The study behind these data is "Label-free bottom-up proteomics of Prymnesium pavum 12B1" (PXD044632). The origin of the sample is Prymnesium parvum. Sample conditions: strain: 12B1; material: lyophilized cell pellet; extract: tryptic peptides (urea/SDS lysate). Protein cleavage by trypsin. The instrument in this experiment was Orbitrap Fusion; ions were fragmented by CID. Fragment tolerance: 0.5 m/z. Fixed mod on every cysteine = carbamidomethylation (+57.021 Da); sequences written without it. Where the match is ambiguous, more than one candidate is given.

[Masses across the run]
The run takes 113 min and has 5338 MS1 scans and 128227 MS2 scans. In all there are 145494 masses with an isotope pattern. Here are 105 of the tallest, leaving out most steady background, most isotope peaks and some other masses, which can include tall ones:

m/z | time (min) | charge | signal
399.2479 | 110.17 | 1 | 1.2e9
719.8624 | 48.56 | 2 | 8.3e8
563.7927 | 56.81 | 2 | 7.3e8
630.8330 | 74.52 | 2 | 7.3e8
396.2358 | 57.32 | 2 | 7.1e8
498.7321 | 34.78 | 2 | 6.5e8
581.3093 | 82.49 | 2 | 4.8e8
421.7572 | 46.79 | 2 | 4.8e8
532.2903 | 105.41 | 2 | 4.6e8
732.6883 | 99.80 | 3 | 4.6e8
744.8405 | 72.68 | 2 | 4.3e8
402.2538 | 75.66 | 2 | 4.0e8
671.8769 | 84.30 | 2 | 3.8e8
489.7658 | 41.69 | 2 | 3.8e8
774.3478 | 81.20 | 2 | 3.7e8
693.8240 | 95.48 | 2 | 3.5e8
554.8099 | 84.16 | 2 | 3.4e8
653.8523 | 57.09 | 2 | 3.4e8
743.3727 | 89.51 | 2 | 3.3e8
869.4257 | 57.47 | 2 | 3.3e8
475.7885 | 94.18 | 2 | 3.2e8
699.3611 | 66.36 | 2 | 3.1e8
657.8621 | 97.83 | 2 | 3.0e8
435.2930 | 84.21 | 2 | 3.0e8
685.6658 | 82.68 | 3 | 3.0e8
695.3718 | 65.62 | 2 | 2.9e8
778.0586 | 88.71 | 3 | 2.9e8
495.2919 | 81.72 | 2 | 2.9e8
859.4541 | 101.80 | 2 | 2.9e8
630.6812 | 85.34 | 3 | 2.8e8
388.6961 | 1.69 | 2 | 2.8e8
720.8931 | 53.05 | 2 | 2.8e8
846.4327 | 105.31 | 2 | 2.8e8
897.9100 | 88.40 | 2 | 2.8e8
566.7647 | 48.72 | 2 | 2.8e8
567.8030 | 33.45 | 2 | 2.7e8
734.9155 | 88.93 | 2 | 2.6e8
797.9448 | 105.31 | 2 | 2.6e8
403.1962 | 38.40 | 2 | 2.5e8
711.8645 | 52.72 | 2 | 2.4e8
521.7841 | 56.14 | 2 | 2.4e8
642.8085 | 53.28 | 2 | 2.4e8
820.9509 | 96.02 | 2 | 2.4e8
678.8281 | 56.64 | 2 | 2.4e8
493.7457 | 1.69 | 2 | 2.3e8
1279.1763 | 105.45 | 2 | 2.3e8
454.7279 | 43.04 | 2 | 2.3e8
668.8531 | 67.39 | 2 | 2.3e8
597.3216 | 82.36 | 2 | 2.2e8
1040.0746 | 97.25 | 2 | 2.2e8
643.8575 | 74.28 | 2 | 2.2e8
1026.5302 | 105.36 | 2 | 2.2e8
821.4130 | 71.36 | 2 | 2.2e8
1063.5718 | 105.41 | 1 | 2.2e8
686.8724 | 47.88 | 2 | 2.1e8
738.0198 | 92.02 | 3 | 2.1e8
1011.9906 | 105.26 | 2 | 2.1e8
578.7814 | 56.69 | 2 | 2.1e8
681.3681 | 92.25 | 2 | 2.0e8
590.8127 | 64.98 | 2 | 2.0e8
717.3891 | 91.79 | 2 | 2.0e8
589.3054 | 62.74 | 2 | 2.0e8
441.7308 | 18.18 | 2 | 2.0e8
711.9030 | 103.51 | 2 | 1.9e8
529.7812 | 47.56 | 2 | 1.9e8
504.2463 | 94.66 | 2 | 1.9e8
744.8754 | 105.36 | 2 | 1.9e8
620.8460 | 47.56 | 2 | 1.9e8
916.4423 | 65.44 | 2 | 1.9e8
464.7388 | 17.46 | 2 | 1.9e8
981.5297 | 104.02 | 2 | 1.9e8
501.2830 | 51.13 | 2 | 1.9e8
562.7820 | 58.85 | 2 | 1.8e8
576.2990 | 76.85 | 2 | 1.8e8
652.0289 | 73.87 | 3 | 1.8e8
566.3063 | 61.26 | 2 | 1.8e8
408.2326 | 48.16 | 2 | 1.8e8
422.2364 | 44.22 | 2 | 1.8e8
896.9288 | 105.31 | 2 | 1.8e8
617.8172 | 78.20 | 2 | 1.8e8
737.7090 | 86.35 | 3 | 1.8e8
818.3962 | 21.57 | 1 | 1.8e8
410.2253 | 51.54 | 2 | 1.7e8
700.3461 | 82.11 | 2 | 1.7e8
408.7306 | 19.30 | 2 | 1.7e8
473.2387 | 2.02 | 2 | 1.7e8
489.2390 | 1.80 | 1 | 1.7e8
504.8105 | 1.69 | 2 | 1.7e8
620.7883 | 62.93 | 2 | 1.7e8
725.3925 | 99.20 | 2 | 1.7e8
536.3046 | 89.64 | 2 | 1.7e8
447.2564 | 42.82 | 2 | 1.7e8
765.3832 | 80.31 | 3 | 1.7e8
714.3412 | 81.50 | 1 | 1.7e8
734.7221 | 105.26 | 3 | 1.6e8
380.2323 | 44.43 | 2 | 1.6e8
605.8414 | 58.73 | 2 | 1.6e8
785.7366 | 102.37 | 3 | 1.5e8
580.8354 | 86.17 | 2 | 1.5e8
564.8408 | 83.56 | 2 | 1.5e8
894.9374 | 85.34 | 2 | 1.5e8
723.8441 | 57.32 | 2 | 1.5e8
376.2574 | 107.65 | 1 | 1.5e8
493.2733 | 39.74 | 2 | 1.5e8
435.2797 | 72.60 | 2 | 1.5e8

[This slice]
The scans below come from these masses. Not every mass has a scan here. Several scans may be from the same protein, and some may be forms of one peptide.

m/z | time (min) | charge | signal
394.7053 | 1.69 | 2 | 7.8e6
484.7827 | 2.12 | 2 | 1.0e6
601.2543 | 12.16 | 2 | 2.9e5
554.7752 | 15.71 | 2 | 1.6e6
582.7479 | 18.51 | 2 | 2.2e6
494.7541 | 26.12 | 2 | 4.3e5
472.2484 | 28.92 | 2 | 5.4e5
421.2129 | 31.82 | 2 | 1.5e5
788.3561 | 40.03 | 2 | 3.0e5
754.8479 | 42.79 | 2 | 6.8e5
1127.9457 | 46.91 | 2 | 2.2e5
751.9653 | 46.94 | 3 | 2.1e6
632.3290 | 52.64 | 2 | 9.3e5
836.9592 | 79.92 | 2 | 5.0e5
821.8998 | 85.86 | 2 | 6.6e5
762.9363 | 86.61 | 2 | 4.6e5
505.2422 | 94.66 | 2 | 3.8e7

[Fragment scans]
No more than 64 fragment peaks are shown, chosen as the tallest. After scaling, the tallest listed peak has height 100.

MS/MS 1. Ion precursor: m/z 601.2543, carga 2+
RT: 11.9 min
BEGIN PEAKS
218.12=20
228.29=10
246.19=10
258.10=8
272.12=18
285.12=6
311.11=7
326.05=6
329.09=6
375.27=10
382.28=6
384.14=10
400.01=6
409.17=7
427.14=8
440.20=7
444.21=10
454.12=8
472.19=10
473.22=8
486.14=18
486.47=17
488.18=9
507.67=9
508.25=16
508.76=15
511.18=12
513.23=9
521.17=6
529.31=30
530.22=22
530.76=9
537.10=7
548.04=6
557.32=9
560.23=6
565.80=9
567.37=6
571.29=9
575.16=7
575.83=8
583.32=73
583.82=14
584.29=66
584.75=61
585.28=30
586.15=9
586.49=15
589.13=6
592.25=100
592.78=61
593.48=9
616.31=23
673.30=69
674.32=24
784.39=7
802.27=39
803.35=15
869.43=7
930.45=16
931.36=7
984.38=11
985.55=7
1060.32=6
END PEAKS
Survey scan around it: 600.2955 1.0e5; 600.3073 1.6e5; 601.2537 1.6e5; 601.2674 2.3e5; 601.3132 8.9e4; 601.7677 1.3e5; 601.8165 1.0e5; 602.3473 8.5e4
Proposed sequence: not identified

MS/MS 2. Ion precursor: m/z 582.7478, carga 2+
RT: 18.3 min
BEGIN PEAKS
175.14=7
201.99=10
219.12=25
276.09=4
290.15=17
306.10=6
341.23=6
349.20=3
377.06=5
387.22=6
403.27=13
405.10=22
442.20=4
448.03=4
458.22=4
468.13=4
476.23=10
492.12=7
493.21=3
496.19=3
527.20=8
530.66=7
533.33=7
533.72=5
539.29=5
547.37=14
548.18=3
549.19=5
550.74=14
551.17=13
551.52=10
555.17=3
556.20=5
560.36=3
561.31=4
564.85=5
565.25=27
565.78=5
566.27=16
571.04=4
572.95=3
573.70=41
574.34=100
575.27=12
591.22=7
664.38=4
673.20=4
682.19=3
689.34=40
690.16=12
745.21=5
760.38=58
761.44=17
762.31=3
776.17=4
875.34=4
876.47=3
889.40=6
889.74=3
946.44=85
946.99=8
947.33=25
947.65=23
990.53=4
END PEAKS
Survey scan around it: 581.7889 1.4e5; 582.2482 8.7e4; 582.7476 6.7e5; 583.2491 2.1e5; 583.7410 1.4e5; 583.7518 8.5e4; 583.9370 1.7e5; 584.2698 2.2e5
Proposed sequence: AM(+15.99)GEADGNLDR
How sure: secure, 99%
From: 40S ribosomal protein S21 (AB1Y20_008396, A0AB34IQY2)
Matched peaks:
- y1, 175.14
- y2, 290.15
- y3, 403.27
- y5, 574.34
- y6, 689.34
- y7, 760.38
- y8, 889.40
- y9, 946.44
- y10++, 547.37
- b2, 219.12
- b3, 276.09
- b4, 405.10
- b5, 476.23
- b6, 591.22
- b8, 762.31
- b9, 875.34
- b10, 990.53
- b4-H2O, 387.22
- b5-H2O, 458.22
- b8-NH3, 745.21
- prec-H2O++, 573.70
- y5 isotope, 575.27
- y6 isotope, 690.16
- y7 isotope, 761.44

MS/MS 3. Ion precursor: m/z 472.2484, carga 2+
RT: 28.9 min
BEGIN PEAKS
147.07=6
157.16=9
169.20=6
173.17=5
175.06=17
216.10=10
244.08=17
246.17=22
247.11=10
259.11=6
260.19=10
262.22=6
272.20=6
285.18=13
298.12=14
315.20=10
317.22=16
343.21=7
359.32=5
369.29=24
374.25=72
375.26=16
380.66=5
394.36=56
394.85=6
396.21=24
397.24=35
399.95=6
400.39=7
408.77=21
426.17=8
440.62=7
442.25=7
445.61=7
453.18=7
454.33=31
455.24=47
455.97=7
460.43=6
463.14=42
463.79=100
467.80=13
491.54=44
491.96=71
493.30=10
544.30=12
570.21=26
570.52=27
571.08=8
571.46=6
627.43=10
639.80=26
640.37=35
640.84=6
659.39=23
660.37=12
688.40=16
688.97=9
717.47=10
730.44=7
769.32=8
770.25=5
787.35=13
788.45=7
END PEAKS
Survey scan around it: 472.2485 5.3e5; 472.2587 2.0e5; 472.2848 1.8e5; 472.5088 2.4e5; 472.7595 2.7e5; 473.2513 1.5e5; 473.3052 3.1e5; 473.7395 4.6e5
Proposed sequence: GVQDAVGAAR
How sure: secure, 99%
From: Uncharacterized protein (AB1Y20_011469, A0AB34IIP8)
Matched peaks:
- y1, 175.06
- y2, 246.17
- y3, 317.22
- y4, 374.25
- y6, 544.30
- y7, 659.39
- y8, 787.35
- y8++, 394.36
- b2, 157.16
- b3, 285.18
- b6, 570.21
- b7, 627.43
- b5-H2O, 453.18
- prec-H2O++, 463.14
- y4 isotope, 375.26
- y7 isotope, 660.37
- y8 isotope, 788.45

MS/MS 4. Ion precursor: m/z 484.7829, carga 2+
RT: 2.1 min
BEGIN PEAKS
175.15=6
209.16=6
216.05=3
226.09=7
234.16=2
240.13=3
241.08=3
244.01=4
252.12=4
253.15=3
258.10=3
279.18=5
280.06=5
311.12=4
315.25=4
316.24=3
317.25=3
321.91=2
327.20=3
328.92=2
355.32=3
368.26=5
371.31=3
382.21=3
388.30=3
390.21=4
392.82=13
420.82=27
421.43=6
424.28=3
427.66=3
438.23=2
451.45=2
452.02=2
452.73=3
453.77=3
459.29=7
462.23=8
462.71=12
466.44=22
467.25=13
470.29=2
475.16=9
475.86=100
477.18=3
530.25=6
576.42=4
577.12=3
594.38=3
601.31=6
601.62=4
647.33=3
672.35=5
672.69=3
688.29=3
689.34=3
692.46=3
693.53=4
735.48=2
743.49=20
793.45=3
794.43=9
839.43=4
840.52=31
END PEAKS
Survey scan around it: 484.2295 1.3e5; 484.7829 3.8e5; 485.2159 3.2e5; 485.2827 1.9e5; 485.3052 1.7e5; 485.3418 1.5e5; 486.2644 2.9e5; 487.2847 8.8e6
Proposed sequence: KPAAAAAAAAR
How sure: secure, 99%
From: DUF1995 domain-containing protein (AB1Y20_022215, A0AB34JIP4)
Matched peaks:
- y1, 175.15
- y3, 317.25
- y4, 388.30
- y5, 459.29
- y6, 530.25
- y7, 601.31
- y8, 672.35
- y9, 743.49
- y10, 840.52
- y10++, 420.82
- b2, 226.09
- b4, 368.26
- b10, 794.43
- b2-NH3, 209.16
- b3-H2O, 279.18
- prec-H2O++, 475.86

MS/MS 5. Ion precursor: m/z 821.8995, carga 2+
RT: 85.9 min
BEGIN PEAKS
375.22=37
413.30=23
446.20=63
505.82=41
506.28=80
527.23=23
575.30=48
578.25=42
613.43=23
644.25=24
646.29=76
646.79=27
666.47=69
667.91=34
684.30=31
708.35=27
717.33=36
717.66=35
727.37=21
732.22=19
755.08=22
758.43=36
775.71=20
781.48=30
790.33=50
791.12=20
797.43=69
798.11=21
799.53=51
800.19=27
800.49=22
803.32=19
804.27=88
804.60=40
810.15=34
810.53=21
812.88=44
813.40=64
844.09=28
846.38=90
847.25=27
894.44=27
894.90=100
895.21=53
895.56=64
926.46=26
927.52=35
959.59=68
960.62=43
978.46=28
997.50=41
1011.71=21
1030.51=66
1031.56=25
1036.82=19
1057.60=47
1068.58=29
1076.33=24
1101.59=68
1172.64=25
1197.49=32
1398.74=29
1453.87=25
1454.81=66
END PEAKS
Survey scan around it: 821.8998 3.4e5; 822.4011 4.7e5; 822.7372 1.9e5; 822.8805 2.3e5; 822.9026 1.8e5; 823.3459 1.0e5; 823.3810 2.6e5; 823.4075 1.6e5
Proposed sequence: AEAAGAAAALEAAEAEAR
How sure: secure, 99%
From: GB1/RHD3-type G domain-containing protein (AB1Y20_005195, A0AB34J3G4)
Matched peaks:
- y3, 375.22
- y4, 446.20
- y5, 575.30
- y6, 646.29
- y7, 717.33
- y8, 846.38
- y9, 959.59
- y10, 1030.51
- y11, 1101.59
- y12, 1172.64
- b9, 684.30
- b10, 797.43
- b11, 926.46
- b12, 997.50
- b13, 1068.58
- b14, 1197.49
- b8 or y13-H2O++, 613.43
- prec-H2O++, 812.88
- y8 isotope, 847.25
- y9 isotope, 960.62
- y10 isotope, 1031.56

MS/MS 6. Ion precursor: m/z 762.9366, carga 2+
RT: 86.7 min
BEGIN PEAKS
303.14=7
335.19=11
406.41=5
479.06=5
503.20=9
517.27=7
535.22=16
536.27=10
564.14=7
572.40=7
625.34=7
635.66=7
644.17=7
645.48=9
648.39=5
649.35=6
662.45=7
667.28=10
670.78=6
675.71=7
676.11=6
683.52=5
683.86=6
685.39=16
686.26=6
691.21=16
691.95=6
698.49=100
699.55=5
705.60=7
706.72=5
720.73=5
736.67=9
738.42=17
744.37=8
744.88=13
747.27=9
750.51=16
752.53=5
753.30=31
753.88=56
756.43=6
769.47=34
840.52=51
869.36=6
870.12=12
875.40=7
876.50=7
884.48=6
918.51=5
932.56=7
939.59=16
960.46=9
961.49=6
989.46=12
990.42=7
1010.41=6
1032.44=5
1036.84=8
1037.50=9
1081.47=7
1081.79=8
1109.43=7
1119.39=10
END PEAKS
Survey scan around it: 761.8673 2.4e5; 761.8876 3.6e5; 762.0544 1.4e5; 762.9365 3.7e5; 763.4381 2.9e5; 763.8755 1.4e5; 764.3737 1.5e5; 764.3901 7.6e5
Proposed sequence: LATSAAAVAPIAAELR
How sure: secure, 99%
From: ABC transporter domain-containing protein (AB1Y20_007851, A0AB34IT28)
Matched peaks:
- y7, 769.47
- y8, 840.52
- y9, 939.59
- y11, 1081.79
- b8, 685.39
- b9, 756.43
- b12, 1037.50
- y7-NH3, 752.53
- b9-H2O, 738.42
- prec-H2O++, 753.88
- b8 isotope, 686.26

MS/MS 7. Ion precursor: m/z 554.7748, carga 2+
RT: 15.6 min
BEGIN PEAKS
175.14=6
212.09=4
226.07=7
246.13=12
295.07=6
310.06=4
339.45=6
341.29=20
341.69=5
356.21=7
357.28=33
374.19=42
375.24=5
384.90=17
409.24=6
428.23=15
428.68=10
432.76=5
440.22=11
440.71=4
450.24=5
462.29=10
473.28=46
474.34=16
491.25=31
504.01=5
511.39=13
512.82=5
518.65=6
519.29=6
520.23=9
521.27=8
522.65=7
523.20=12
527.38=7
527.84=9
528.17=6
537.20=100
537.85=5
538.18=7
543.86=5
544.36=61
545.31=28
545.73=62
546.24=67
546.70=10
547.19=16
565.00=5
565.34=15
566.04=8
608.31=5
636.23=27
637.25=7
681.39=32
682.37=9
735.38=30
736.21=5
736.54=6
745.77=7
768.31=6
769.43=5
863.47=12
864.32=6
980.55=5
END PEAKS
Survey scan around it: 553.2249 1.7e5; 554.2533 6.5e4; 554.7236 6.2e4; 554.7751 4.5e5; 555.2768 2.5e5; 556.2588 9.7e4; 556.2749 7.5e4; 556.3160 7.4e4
Proposed sequence: unidentified

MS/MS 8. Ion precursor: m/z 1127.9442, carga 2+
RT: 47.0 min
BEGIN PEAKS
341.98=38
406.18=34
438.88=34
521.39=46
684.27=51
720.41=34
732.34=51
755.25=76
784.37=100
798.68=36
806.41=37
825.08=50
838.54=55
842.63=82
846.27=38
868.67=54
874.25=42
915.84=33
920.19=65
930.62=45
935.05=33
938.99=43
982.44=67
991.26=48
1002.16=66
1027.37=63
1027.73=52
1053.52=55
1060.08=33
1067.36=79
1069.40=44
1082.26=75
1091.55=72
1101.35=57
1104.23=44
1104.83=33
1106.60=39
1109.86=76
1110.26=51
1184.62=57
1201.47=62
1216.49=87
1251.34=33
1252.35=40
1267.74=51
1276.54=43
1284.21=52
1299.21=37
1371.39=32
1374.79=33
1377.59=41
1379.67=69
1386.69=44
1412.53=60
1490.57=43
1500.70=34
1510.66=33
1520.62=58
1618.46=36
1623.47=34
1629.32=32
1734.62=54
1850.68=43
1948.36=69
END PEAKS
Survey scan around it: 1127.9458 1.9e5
Proposed sequence: AEGCEHALNAYCNQDDVCK selected as M+1
How sure: secure, 99%
From: Secreted protein (AB1Y20_001539, A0AB34K818)
Matched peaks:
- y3, 406.18
- y4, 521.39
- y9, 1201.47
- y11, 1386.69
- y17++, 1027.37
- b6, 684.27
- b7, 755.25
- b9, 982.44
- b10, 1053.52
- b11, 1216.49
- b13, 1490.57

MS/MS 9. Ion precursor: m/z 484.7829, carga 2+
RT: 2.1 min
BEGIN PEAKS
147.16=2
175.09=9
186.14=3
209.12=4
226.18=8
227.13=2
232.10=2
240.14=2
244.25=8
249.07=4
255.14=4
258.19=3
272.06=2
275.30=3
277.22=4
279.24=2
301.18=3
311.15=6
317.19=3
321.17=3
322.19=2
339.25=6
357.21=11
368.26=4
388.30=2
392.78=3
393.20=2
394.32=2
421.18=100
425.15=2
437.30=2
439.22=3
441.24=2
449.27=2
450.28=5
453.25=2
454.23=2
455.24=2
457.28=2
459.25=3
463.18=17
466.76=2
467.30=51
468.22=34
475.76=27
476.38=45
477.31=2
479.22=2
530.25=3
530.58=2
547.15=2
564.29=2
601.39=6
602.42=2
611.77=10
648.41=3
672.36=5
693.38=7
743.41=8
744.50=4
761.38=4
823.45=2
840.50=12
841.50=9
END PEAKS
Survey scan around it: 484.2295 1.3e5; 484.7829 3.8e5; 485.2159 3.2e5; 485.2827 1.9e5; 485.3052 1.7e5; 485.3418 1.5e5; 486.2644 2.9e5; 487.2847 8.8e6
The same precursor as scan 4 and at about the same time. The peaks in common include that scan's y3, y4, y5, y6, y7, y8, y9 and y10.
Proposed sequence: KPAAAAAAAAR
How sure: secure, 99%
From: DUF1995 domain-containing protein (AB1Y20_022215, A0AB34JIP4)
Matched peaks:
- y1, 175.09
- y3, 317.19
- y4, 388.30
- y5, 459.25
- y6, 530.25
- y7, 601.39
- y8, 672.36
- y9, 743.41
- y10, 840.50
- b2, 226.18
- b4, 368.26
- b5, 439.22
- y5-H2O, 441.24
- y10-NH3, 823.45
- b2-NH3, 209.12
- b3-H2O, 279.24
- b7-NH3, 564.29
- y10++ or b5-H2O, 421.18
- prec-H2O++, 475.76
- y7 isotope, 602.42
- y9 isotope, 744.50

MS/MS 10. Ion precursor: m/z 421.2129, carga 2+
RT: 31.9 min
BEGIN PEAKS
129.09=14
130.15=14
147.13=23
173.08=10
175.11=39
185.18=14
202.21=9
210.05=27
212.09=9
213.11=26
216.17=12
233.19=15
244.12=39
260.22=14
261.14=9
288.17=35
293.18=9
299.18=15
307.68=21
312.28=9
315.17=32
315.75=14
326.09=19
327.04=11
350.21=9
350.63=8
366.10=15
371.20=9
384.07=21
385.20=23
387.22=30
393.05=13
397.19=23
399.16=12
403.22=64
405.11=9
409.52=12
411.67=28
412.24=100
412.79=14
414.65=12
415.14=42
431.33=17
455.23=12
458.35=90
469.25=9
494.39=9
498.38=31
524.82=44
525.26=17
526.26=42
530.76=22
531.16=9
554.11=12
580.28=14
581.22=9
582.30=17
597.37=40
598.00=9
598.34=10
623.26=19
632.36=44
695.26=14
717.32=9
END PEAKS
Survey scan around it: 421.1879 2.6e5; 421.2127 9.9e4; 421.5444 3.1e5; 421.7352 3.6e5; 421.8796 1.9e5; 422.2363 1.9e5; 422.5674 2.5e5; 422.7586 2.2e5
Proposed sequence: (+42.01)-MAAEHLK
How sure: secure, 99%
From: Cyclic nucleotide-binding domain-containing protein (AB1Y20_014120, A0AB34IH09)
Matched peaks:
- y1, 147.13
- y2, 260.22
- y3, 397.19
- y4, 526.26
- y5, 597.37
- b5, 582.30
- b6, 695.26
- y1-H2O, 129.09
- a3, 288.17
- prec-H2O++, 412.24

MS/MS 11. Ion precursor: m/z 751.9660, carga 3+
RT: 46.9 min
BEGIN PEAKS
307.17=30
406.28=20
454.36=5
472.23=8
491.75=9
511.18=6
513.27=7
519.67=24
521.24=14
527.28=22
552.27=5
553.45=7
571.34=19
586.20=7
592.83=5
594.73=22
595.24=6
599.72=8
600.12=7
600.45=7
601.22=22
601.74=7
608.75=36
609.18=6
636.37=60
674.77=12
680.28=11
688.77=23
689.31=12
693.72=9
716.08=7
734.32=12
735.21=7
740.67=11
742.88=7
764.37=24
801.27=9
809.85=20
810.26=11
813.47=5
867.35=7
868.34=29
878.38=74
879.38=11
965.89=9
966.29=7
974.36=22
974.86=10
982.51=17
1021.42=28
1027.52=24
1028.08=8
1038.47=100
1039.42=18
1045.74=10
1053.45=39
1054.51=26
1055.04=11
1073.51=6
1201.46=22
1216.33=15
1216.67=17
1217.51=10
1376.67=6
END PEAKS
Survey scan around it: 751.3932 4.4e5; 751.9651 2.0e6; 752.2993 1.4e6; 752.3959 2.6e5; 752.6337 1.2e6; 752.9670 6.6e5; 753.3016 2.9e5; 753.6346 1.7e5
Proposed sequence: AEGCEHALNAYCNQDDVCK
How sure: secure, 99%
From: Secreted protein (AB1Y20_001539, A0AB34K818)
Matched peaks:
- y2, 307.17
- y3, 406.28
- y4, 521.24
- y5, 636.37
- y6, 764.37
- y7, 878.38
- y8, 1038.47
- y8++, 519.67
- y9, 1201.46
- y9++, 601.22
- y11++, 693.72
- y17++, 1027.52
- b8, 868.34
- b9, 982.51
- b9++, 491.75
- b10, 1053.45
- b10++, 527.28
- b11, 1216.67
- b11++, 608.75
- b12, 1376.67
- b12++, 688.77
- b14++, 809.85
- b15++, 867.35
- b17++, 974.36
- y8-NH3, 1021.42
- b11-H2O++, 599.72
- y7 isotope, 879.38
- y8 isotope, 1039.42
- b11 isotope, 1217.51

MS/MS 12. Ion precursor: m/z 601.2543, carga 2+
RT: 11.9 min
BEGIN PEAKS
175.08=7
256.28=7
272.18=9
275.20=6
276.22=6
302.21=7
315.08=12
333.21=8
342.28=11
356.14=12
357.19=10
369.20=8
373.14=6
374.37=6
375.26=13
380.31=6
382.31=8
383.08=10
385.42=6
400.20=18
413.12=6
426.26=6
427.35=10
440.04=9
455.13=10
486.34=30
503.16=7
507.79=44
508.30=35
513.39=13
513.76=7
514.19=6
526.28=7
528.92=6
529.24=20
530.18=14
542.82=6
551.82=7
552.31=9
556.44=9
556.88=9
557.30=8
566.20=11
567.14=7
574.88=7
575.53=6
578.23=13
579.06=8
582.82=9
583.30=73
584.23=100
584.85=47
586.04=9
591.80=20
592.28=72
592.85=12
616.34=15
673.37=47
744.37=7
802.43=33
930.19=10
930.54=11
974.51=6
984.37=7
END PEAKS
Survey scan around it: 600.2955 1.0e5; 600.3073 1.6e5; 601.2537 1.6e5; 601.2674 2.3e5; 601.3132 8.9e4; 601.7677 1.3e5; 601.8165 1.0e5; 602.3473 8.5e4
Proposed sequence: no peptide assigned

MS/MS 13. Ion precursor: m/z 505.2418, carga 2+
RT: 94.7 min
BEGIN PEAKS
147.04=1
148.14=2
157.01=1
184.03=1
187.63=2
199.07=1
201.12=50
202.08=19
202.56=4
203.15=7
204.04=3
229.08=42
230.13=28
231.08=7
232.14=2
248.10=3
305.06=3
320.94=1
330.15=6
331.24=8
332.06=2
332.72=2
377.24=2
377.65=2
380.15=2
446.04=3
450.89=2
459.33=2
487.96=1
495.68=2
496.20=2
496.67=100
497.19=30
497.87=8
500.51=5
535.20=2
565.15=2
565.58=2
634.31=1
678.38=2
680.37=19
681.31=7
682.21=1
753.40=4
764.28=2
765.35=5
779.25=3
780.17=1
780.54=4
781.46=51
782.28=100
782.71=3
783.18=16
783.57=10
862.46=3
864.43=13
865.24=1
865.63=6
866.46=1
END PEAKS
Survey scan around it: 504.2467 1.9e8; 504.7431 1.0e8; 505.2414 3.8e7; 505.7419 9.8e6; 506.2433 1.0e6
Proposed sequence: unassigned

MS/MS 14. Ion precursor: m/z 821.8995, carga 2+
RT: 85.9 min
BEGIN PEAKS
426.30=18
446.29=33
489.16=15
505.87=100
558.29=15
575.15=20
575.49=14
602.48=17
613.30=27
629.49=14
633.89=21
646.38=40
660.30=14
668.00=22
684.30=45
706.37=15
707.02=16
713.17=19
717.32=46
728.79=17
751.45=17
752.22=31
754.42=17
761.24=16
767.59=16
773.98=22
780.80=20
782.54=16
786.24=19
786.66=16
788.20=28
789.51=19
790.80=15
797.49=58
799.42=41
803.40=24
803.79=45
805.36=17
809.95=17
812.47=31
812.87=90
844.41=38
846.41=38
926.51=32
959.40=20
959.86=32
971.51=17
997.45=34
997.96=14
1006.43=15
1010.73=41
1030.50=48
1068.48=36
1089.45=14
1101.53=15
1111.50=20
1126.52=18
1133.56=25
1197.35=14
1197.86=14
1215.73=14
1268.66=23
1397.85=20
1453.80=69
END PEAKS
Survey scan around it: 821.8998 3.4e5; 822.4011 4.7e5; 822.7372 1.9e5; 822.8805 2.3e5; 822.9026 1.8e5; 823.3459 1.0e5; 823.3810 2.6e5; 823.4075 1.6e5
The same precursor as scan 5 and at about the same time. Shared peaks include that scan's y4, y5, y6, y7, y8, y9, y10 and y11.
Proposed sequence: AEAAGAAAALEAAEAEAR
How sure: secure, 99%
From: GB1/RHD3-type G domain-containing protein (AB1Y20_005195, A0AB34J3G4)
Matched peaks:
- y4, 446.29
- y5, 575.15
- y6, 646.38
- y7, 717.32
- y8, 846.41
- y9, 959.40
- y10, 1030.50
- y11, 1101.53
- y17++, 786.66
- b8, 613.30
- b9, 684.30
- b10, 797.49
- b11, 926.51
- b12, 997.45
- b13, 1068.48
- b15, 1268.66
- y5-NH3, 558.29
- prec-H2O++, 812.87

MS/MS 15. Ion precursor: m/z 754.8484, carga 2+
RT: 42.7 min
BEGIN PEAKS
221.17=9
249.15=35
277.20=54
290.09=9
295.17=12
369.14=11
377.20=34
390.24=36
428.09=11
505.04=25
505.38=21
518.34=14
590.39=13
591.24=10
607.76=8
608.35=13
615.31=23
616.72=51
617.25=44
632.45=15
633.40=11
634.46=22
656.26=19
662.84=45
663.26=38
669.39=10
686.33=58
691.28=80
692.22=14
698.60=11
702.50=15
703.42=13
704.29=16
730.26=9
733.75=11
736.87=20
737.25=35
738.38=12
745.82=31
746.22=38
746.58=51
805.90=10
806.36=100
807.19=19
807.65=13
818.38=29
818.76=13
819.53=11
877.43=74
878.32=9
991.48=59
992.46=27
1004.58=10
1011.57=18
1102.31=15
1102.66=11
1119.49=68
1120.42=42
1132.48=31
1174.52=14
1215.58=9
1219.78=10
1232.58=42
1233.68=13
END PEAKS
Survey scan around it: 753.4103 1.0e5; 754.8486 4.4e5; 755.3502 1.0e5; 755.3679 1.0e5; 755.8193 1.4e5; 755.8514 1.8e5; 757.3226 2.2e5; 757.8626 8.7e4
Proposed sequence: IYLQNADGEQSDR
How sure: secure, 99%
From: Transcription elongation factor SPT5 (AB1Y20_018101, A0AB34JMG0)
Matched peaks:
- y2, 290.09
- y3, 377.20
- y4, 505.38
- y6, 691.28
- y7, 806.36
- y8, 877.43
- y9, 991.48
- y10, 1119.49
- y11, 1232.58
- y11++, 616.72
- y12++, 698.60
- b2, 277.20
- b3, 390.24
- b4, 518.34
- b5, 632.45
- b7, 818.38
- b9, 1004.58
- b10, 1132.48
- y11-NH3, 1215.58
- b5-NH3, 615.31
- b6-NH3, 686.33
- a2, 249.15
- prec-H2O++, 746.22
- y6 isotope, 692.22
- y7 isotope, 807.19
- y8 isotope, 878.32
- y9 isotope, 992.46
- y10 isotope, 1120.42
- y11 isotope, 1233.68

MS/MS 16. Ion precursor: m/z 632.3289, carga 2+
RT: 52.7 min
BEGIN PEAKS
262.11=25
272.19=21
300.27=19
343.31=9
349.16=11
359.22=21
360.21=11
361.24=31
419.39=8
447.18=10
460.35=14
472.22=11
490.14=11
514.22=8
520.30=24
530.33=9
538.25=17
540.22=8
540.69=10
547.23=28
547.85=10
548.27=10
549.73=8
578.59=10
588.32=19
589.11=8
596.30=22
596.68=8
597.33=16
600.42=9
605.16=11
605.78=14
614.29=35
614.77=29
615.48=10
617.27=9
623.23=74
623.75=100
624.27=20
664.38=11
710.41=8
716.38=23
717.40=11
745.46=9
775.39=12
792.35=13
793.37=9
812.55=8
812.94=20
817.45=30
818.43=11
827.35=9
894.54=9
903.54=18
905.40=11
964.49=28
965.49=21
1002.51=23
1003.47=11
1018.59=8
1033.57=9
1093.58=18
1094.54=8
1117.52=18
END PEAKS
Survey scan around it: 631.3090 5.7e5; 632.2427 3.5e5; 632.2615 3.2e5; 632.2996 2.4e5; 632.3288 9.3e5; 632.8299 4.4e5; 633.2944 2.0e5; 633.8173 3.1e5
Proposed sequence: VAEFTQQVVDK
How sure: secure, 99%
From: Uncharacterized protein (AB1Y20_020101, A0AB34JXT2)
Matched peaks:
- y2, 262.11
- y3, 361.24
- y4, 460.35
- y5, 588.32
- y6, 716.38
- y7, 817.45
- y8, 964.49
- y9, 1093.58
- y9++, 547.23
- b3, 300.27
- b4, 447.18
- b8, 903.54
- b9, 1002.51
- b10, 1117.52
- b5-H2O, 530.33
- a3, 272.19
- a4, 419.39
- a5, 520.30
- prec-H2O++, 623.75
- y6 isotope, 717.40
- y7 isotope, 818.43
- y8 isotope, 965.49
- b9 isotope, 1003.47
- y9 isotope, 1094.54

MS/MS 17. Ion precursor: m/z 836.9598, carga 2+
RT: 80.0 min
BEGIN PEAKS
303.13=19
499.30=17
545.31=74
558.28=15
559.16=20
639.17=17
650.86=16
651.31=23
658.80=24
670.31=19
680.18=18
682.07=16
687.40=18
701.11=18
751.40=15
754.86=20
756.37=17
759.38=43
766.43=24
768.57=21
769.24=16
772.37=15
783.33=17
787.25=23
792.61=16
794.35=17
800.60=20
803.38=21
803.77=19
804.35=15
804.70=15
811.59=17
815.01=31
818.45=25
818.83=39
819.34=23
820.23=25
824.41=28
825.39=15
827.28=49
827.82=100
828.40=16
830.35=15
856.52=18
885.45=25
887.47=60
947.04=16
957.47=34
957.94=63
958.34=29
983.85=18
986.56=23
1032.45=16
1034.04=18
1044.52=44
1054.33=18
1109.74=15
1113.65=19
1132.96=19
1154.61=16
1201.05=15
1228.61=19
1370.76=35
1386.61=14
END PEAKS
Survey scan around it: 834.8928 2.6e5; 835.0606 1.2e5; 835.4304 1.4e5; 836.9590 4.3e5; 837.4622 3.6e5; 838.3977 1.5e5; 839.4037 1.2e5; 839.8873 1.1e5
Proposed sequence: VLTTSNAVQTIELQR
How sure: secure, 99%
From: Transcription elongation factor SPT5 (AB1Y20_018101, A0AB34JMG0)
Matched peaks:
- y2, 303.13
- y4, 545.31
- y6, 759.38
- y7, 887.47
- y8, 986.56
- b7, 687.40
- b13, 1370.76
- y10-NH3, 1154.61
- b7-NH3, 670.31
- prec-H2O++, 827.82

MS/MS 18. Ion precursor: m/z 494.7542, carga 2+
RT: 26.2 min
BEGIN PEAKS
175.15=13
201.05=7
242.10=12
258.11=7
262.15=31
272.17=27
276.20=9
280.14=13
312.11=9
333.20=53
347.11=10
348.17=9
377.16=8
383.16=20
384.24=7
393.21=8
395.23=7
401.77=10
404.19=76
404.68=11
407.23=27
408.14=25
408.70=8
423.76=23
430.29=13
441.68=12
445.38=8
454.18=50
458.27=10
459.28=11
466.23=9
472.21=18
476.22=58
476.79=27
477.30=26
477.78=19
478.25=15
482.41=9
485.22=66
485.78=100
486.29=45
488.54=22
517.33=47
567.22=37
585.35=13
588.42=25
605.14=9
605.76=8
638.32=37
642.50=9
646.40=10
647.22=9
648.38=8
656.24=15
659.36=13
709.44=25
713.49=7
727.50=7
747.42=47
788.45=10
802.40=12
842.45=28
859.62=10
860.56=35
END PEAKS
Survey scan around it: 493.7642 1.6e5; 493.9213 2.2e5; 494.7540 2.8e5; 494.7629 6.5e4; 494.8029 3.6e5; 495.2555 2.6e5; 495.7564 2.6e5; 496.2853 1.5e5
Proposed sequence: EAEAALAASR
How sure: secure, 99%
From: GB1/RHD3-type G domain-containing protein (AB1Y20_005195, A0AB34J3G4)
Matched peaks:
- y1, 175.15
- y2, 262.15
- y3, 333.20
- y4, 404.19
- y5, 517.33
- y6, 588.42
- y7, 659.36
- y8, 788.45
- y9, 859.62
- y9++, 430.29
- b2, 201.05
- b5, 472.21
- b6, 585.35
- b8, 727.50
- y9-NH3, 842.45
- b3-H2O, 312.11
- b4-H2O, 383.16
- b5-H2O, 454.18
- b7-H2O, 638.32
- b8-H2O, 709.44
- prec-H2O++, 485.78
- b4-H2O isotope, 384.24

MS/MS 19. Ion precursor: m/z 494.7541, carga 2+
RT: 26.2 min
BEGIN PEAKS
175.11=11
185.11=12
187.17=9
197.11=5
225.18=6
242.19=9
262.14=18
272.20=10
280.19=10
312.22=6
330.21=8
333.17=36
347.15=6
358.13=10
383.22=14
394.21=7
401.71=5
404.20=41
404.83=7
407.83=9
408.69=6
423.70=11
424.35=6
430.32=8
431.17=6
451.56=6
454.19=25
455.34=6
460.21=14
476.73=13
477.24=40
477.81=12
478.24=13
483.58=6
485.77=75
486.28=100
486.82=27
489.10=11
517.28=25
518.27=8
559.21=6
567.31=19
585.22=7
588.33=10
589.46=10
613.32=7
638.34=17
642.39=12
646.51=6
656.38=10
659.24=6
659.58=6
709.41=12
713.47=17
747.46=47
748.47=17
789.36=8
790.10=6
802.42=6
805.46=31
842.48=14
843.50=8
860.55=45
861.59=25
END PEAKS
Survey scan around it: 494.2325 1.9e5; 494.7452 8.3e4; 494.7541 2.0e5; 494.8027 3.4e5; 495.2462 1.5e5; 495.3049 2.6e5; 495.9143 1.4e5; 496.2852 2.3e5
Same precursor as scan 18 and at about the same time. The peaks in common include scan 18's y1, y2, y3, y4, y5, y6, y7 and y9++.
Proposed sequence: EAEAALAASR
How sure: secure, 99%
From: GB1/RHD3-type G domain-containing protein (AB1Y20_005195, A0AB34J3G4)
Matched peaks:
- y1, 175.11
- y2, 262.14
- y3, 333.17
- y4, 404.20
- y5, 517.28
- y6, 588.33
- y7, 659.24
- y9++, 430.32
- b3, 330.21
- b6, 585.22
- b7, 656.38
- y7-NH3, 642.39
- y9-NH3, 842.48
- b3-H2O, 312.22
- b4-H2O, 383.22
- b5-H2O, 454.19
- b6-H2O, 567.31
- b7-H2O, 638.34
- b8-H2O, 709.41
- prec-H2O++, 485.77
- b5-H2O isotope, 455.34
- y5 isotope, 518.27
- y9-NH3 isotope, 843.50

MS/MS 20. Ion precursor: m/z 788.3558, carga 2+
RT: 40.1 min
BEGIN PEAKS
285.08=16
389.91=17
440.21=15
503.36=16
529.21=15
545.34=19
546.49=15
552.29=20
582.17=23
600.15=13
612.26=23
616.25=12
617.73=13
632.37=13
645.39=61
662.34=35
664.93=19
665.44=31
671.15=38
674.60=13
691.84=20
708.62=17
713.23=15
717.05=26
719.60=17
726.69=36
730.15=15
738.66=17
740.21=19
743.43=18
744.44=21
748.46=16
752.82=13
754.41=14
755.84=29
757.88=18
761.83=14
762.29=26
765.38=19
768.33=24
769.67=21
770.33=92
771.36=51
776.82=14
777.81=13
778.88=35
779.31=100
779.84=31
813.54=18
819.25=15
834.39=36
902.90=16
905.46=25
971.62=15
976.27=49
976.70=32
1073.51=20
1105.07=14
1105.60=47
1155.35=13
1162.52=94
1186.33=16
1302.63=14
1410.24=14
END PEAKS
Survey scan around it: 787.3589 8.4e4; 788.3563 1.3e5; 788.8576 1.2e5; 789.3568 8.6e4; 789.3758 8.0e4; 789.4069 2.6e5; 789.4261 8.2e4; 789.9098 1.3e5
Proposed sequence: AAAAEGEAADSEIDGAK
How sure: secure, 99%
From: Protein kinase domain-containing protein (AB1Y20_006103, A0AB34J3S1)
Matched peaks:
- y5, 503.36
- y6, 632.37
- y7, 719.60
- y8, 834.39
- y9, 905.46
- y10, 976.27
- y11, 1105.60
- y12, 1162.52
- y16++, 752.82
- b4, 285.08
- b7, 600.15
- b8, 671.15
- b12, 1073.51
- b7-H2O, 582.17
- prec-H2O++, 779.31

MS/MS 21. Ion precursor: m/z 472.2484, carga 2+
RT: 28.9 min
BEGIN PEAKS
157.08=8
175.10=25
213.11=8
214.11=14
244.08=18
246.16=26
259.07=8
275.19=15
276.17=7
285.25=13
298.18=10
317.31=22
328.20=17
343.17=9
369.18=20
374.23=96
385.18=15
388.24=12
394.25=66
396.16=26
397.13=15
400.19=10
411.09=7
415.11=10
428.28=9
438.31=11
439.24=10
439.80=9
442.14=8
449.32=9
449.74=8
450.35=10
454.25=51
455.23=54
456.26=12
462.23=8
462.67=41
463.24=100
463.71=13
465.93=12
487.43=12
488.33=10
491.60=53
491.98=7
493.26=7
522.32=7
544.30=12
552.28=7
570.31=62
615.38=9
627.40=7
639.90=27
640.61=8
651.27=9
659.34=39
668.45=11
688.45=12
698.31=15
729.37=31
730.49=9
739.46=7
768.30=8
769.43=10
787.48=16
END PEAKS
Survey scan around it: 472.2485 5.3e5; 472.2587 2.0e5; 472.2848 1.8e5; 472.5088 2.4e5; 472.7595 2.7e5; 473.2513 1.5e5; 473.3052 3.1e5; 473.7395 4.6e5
The same precursor as scan 3 and at about the same time. Recurring here: scan 3's y1, y2, y3, y4, y6, y7, y8 and y8++.
Proposed sequence: GVQDAVGAAR
How sure: secure, 99%
From: Uncharacterized protein (AB1Y20_011469, A0AB34IIP8)
Matched peaks:
- y1, 175.10
- y2, 246.16
- y3, 317.31
- y4, 374.23
- y6, 544.30
- y7, 659.34
- y8, 787.48
- y8++, 394.25
- b2, 157.08
- b3, 285.25
- b4, 400.19
- b6, 570.31
- b7, 627.40
- b8, 698.31
- b9, 769.43
- b5-NH3, 454.25
- b6-H2O, 552.28
- prec-H2O++, 463.24

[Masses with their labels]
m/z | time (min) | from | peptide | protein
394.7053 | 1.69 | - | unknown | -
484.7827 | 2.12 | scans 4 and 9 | KPAAAAAAAAR | DUF1995 domain-containing protein (A0AB34JIP4)
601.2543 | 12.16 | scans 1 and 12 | unknown | -
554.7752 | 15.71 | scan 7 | unknown | -
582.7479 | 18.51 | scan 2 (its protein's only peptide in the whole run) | AM(+15.99)GEADGNLDR | 40S ribosomal protein S21 (A0AB34IQY2) (rests on one peptide)
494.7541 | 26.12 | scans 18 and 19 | EAEAALAASR | GB1/RHD3-type G domain-containing protein (A0AB34J3G4)
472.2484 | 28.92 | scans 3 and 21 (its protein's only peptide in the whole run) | GVQDAVGAAR | Uncharacterized protein (A0AB34IIP8) (rests on one peptide)
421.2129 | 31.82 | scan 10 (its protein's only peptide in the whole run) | (+42.01)-MAAEHLK | Cyclic nucleotide-binding domain-containing protein (A0AB34IH09) (rests on one peptide)
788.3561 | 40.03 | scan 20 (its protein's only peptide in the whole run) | AAAAEGEAADSEIDGAK | Protein kinase domain-containing protein (A0AB34J3S1) (rests on one peptide)
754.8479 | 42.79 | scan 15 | IYLQNADGEQSDR | Transcription elongation factor SPT5 (A0AB34JMG0)
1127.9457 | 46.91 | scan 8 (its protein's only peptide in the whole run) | AEGCEHALNAYCNQDDVCK selected as M+1 | Secreted protein (A0AB34K818) (rests on one peptide)
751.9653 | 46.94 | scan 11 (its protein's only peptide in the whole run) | AEGCEHALNAYCNQDDVCK | Secreted protein (A0AB34K818) (rests on one peptide)
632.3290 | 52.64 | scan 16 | VAEFTQQVVDK | Uncharacterized protein (A0AB34JXT2)
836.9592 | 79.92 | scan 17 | VLTTSNAVQTIELQR | Transcription elongation factor SPT5 (A0AB34JMG0)
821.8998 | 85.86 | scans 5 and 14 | AEAAGAAAALEAAEAEAR | GB1/RHD3-type G domain-containing protein (A0AB34J3G4)
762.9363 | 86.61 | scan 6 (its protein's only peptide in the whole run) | LATSAAAVAPIAAELR | ABC transporter domain-containing protein (A0AB34IT28) (rests on one peptide)
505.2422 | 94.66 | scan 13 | unknown | -

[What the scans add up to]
- Scans 5, 14, 18 and 19: 2 peptides of GB1/RHD3-type G domain-containing protein (AB1Y20_005195, A0AB34J3G4). These scans cover residues 508-517 and 739-756 of its 894 residues.
- Scans 15 and 17: 2 peptides of Transcription elongation factor SPT5 (AB1Y20_018101, A0AB34JMG0). These scans cover residues 339-351 and 604-618 of its 1159 residues.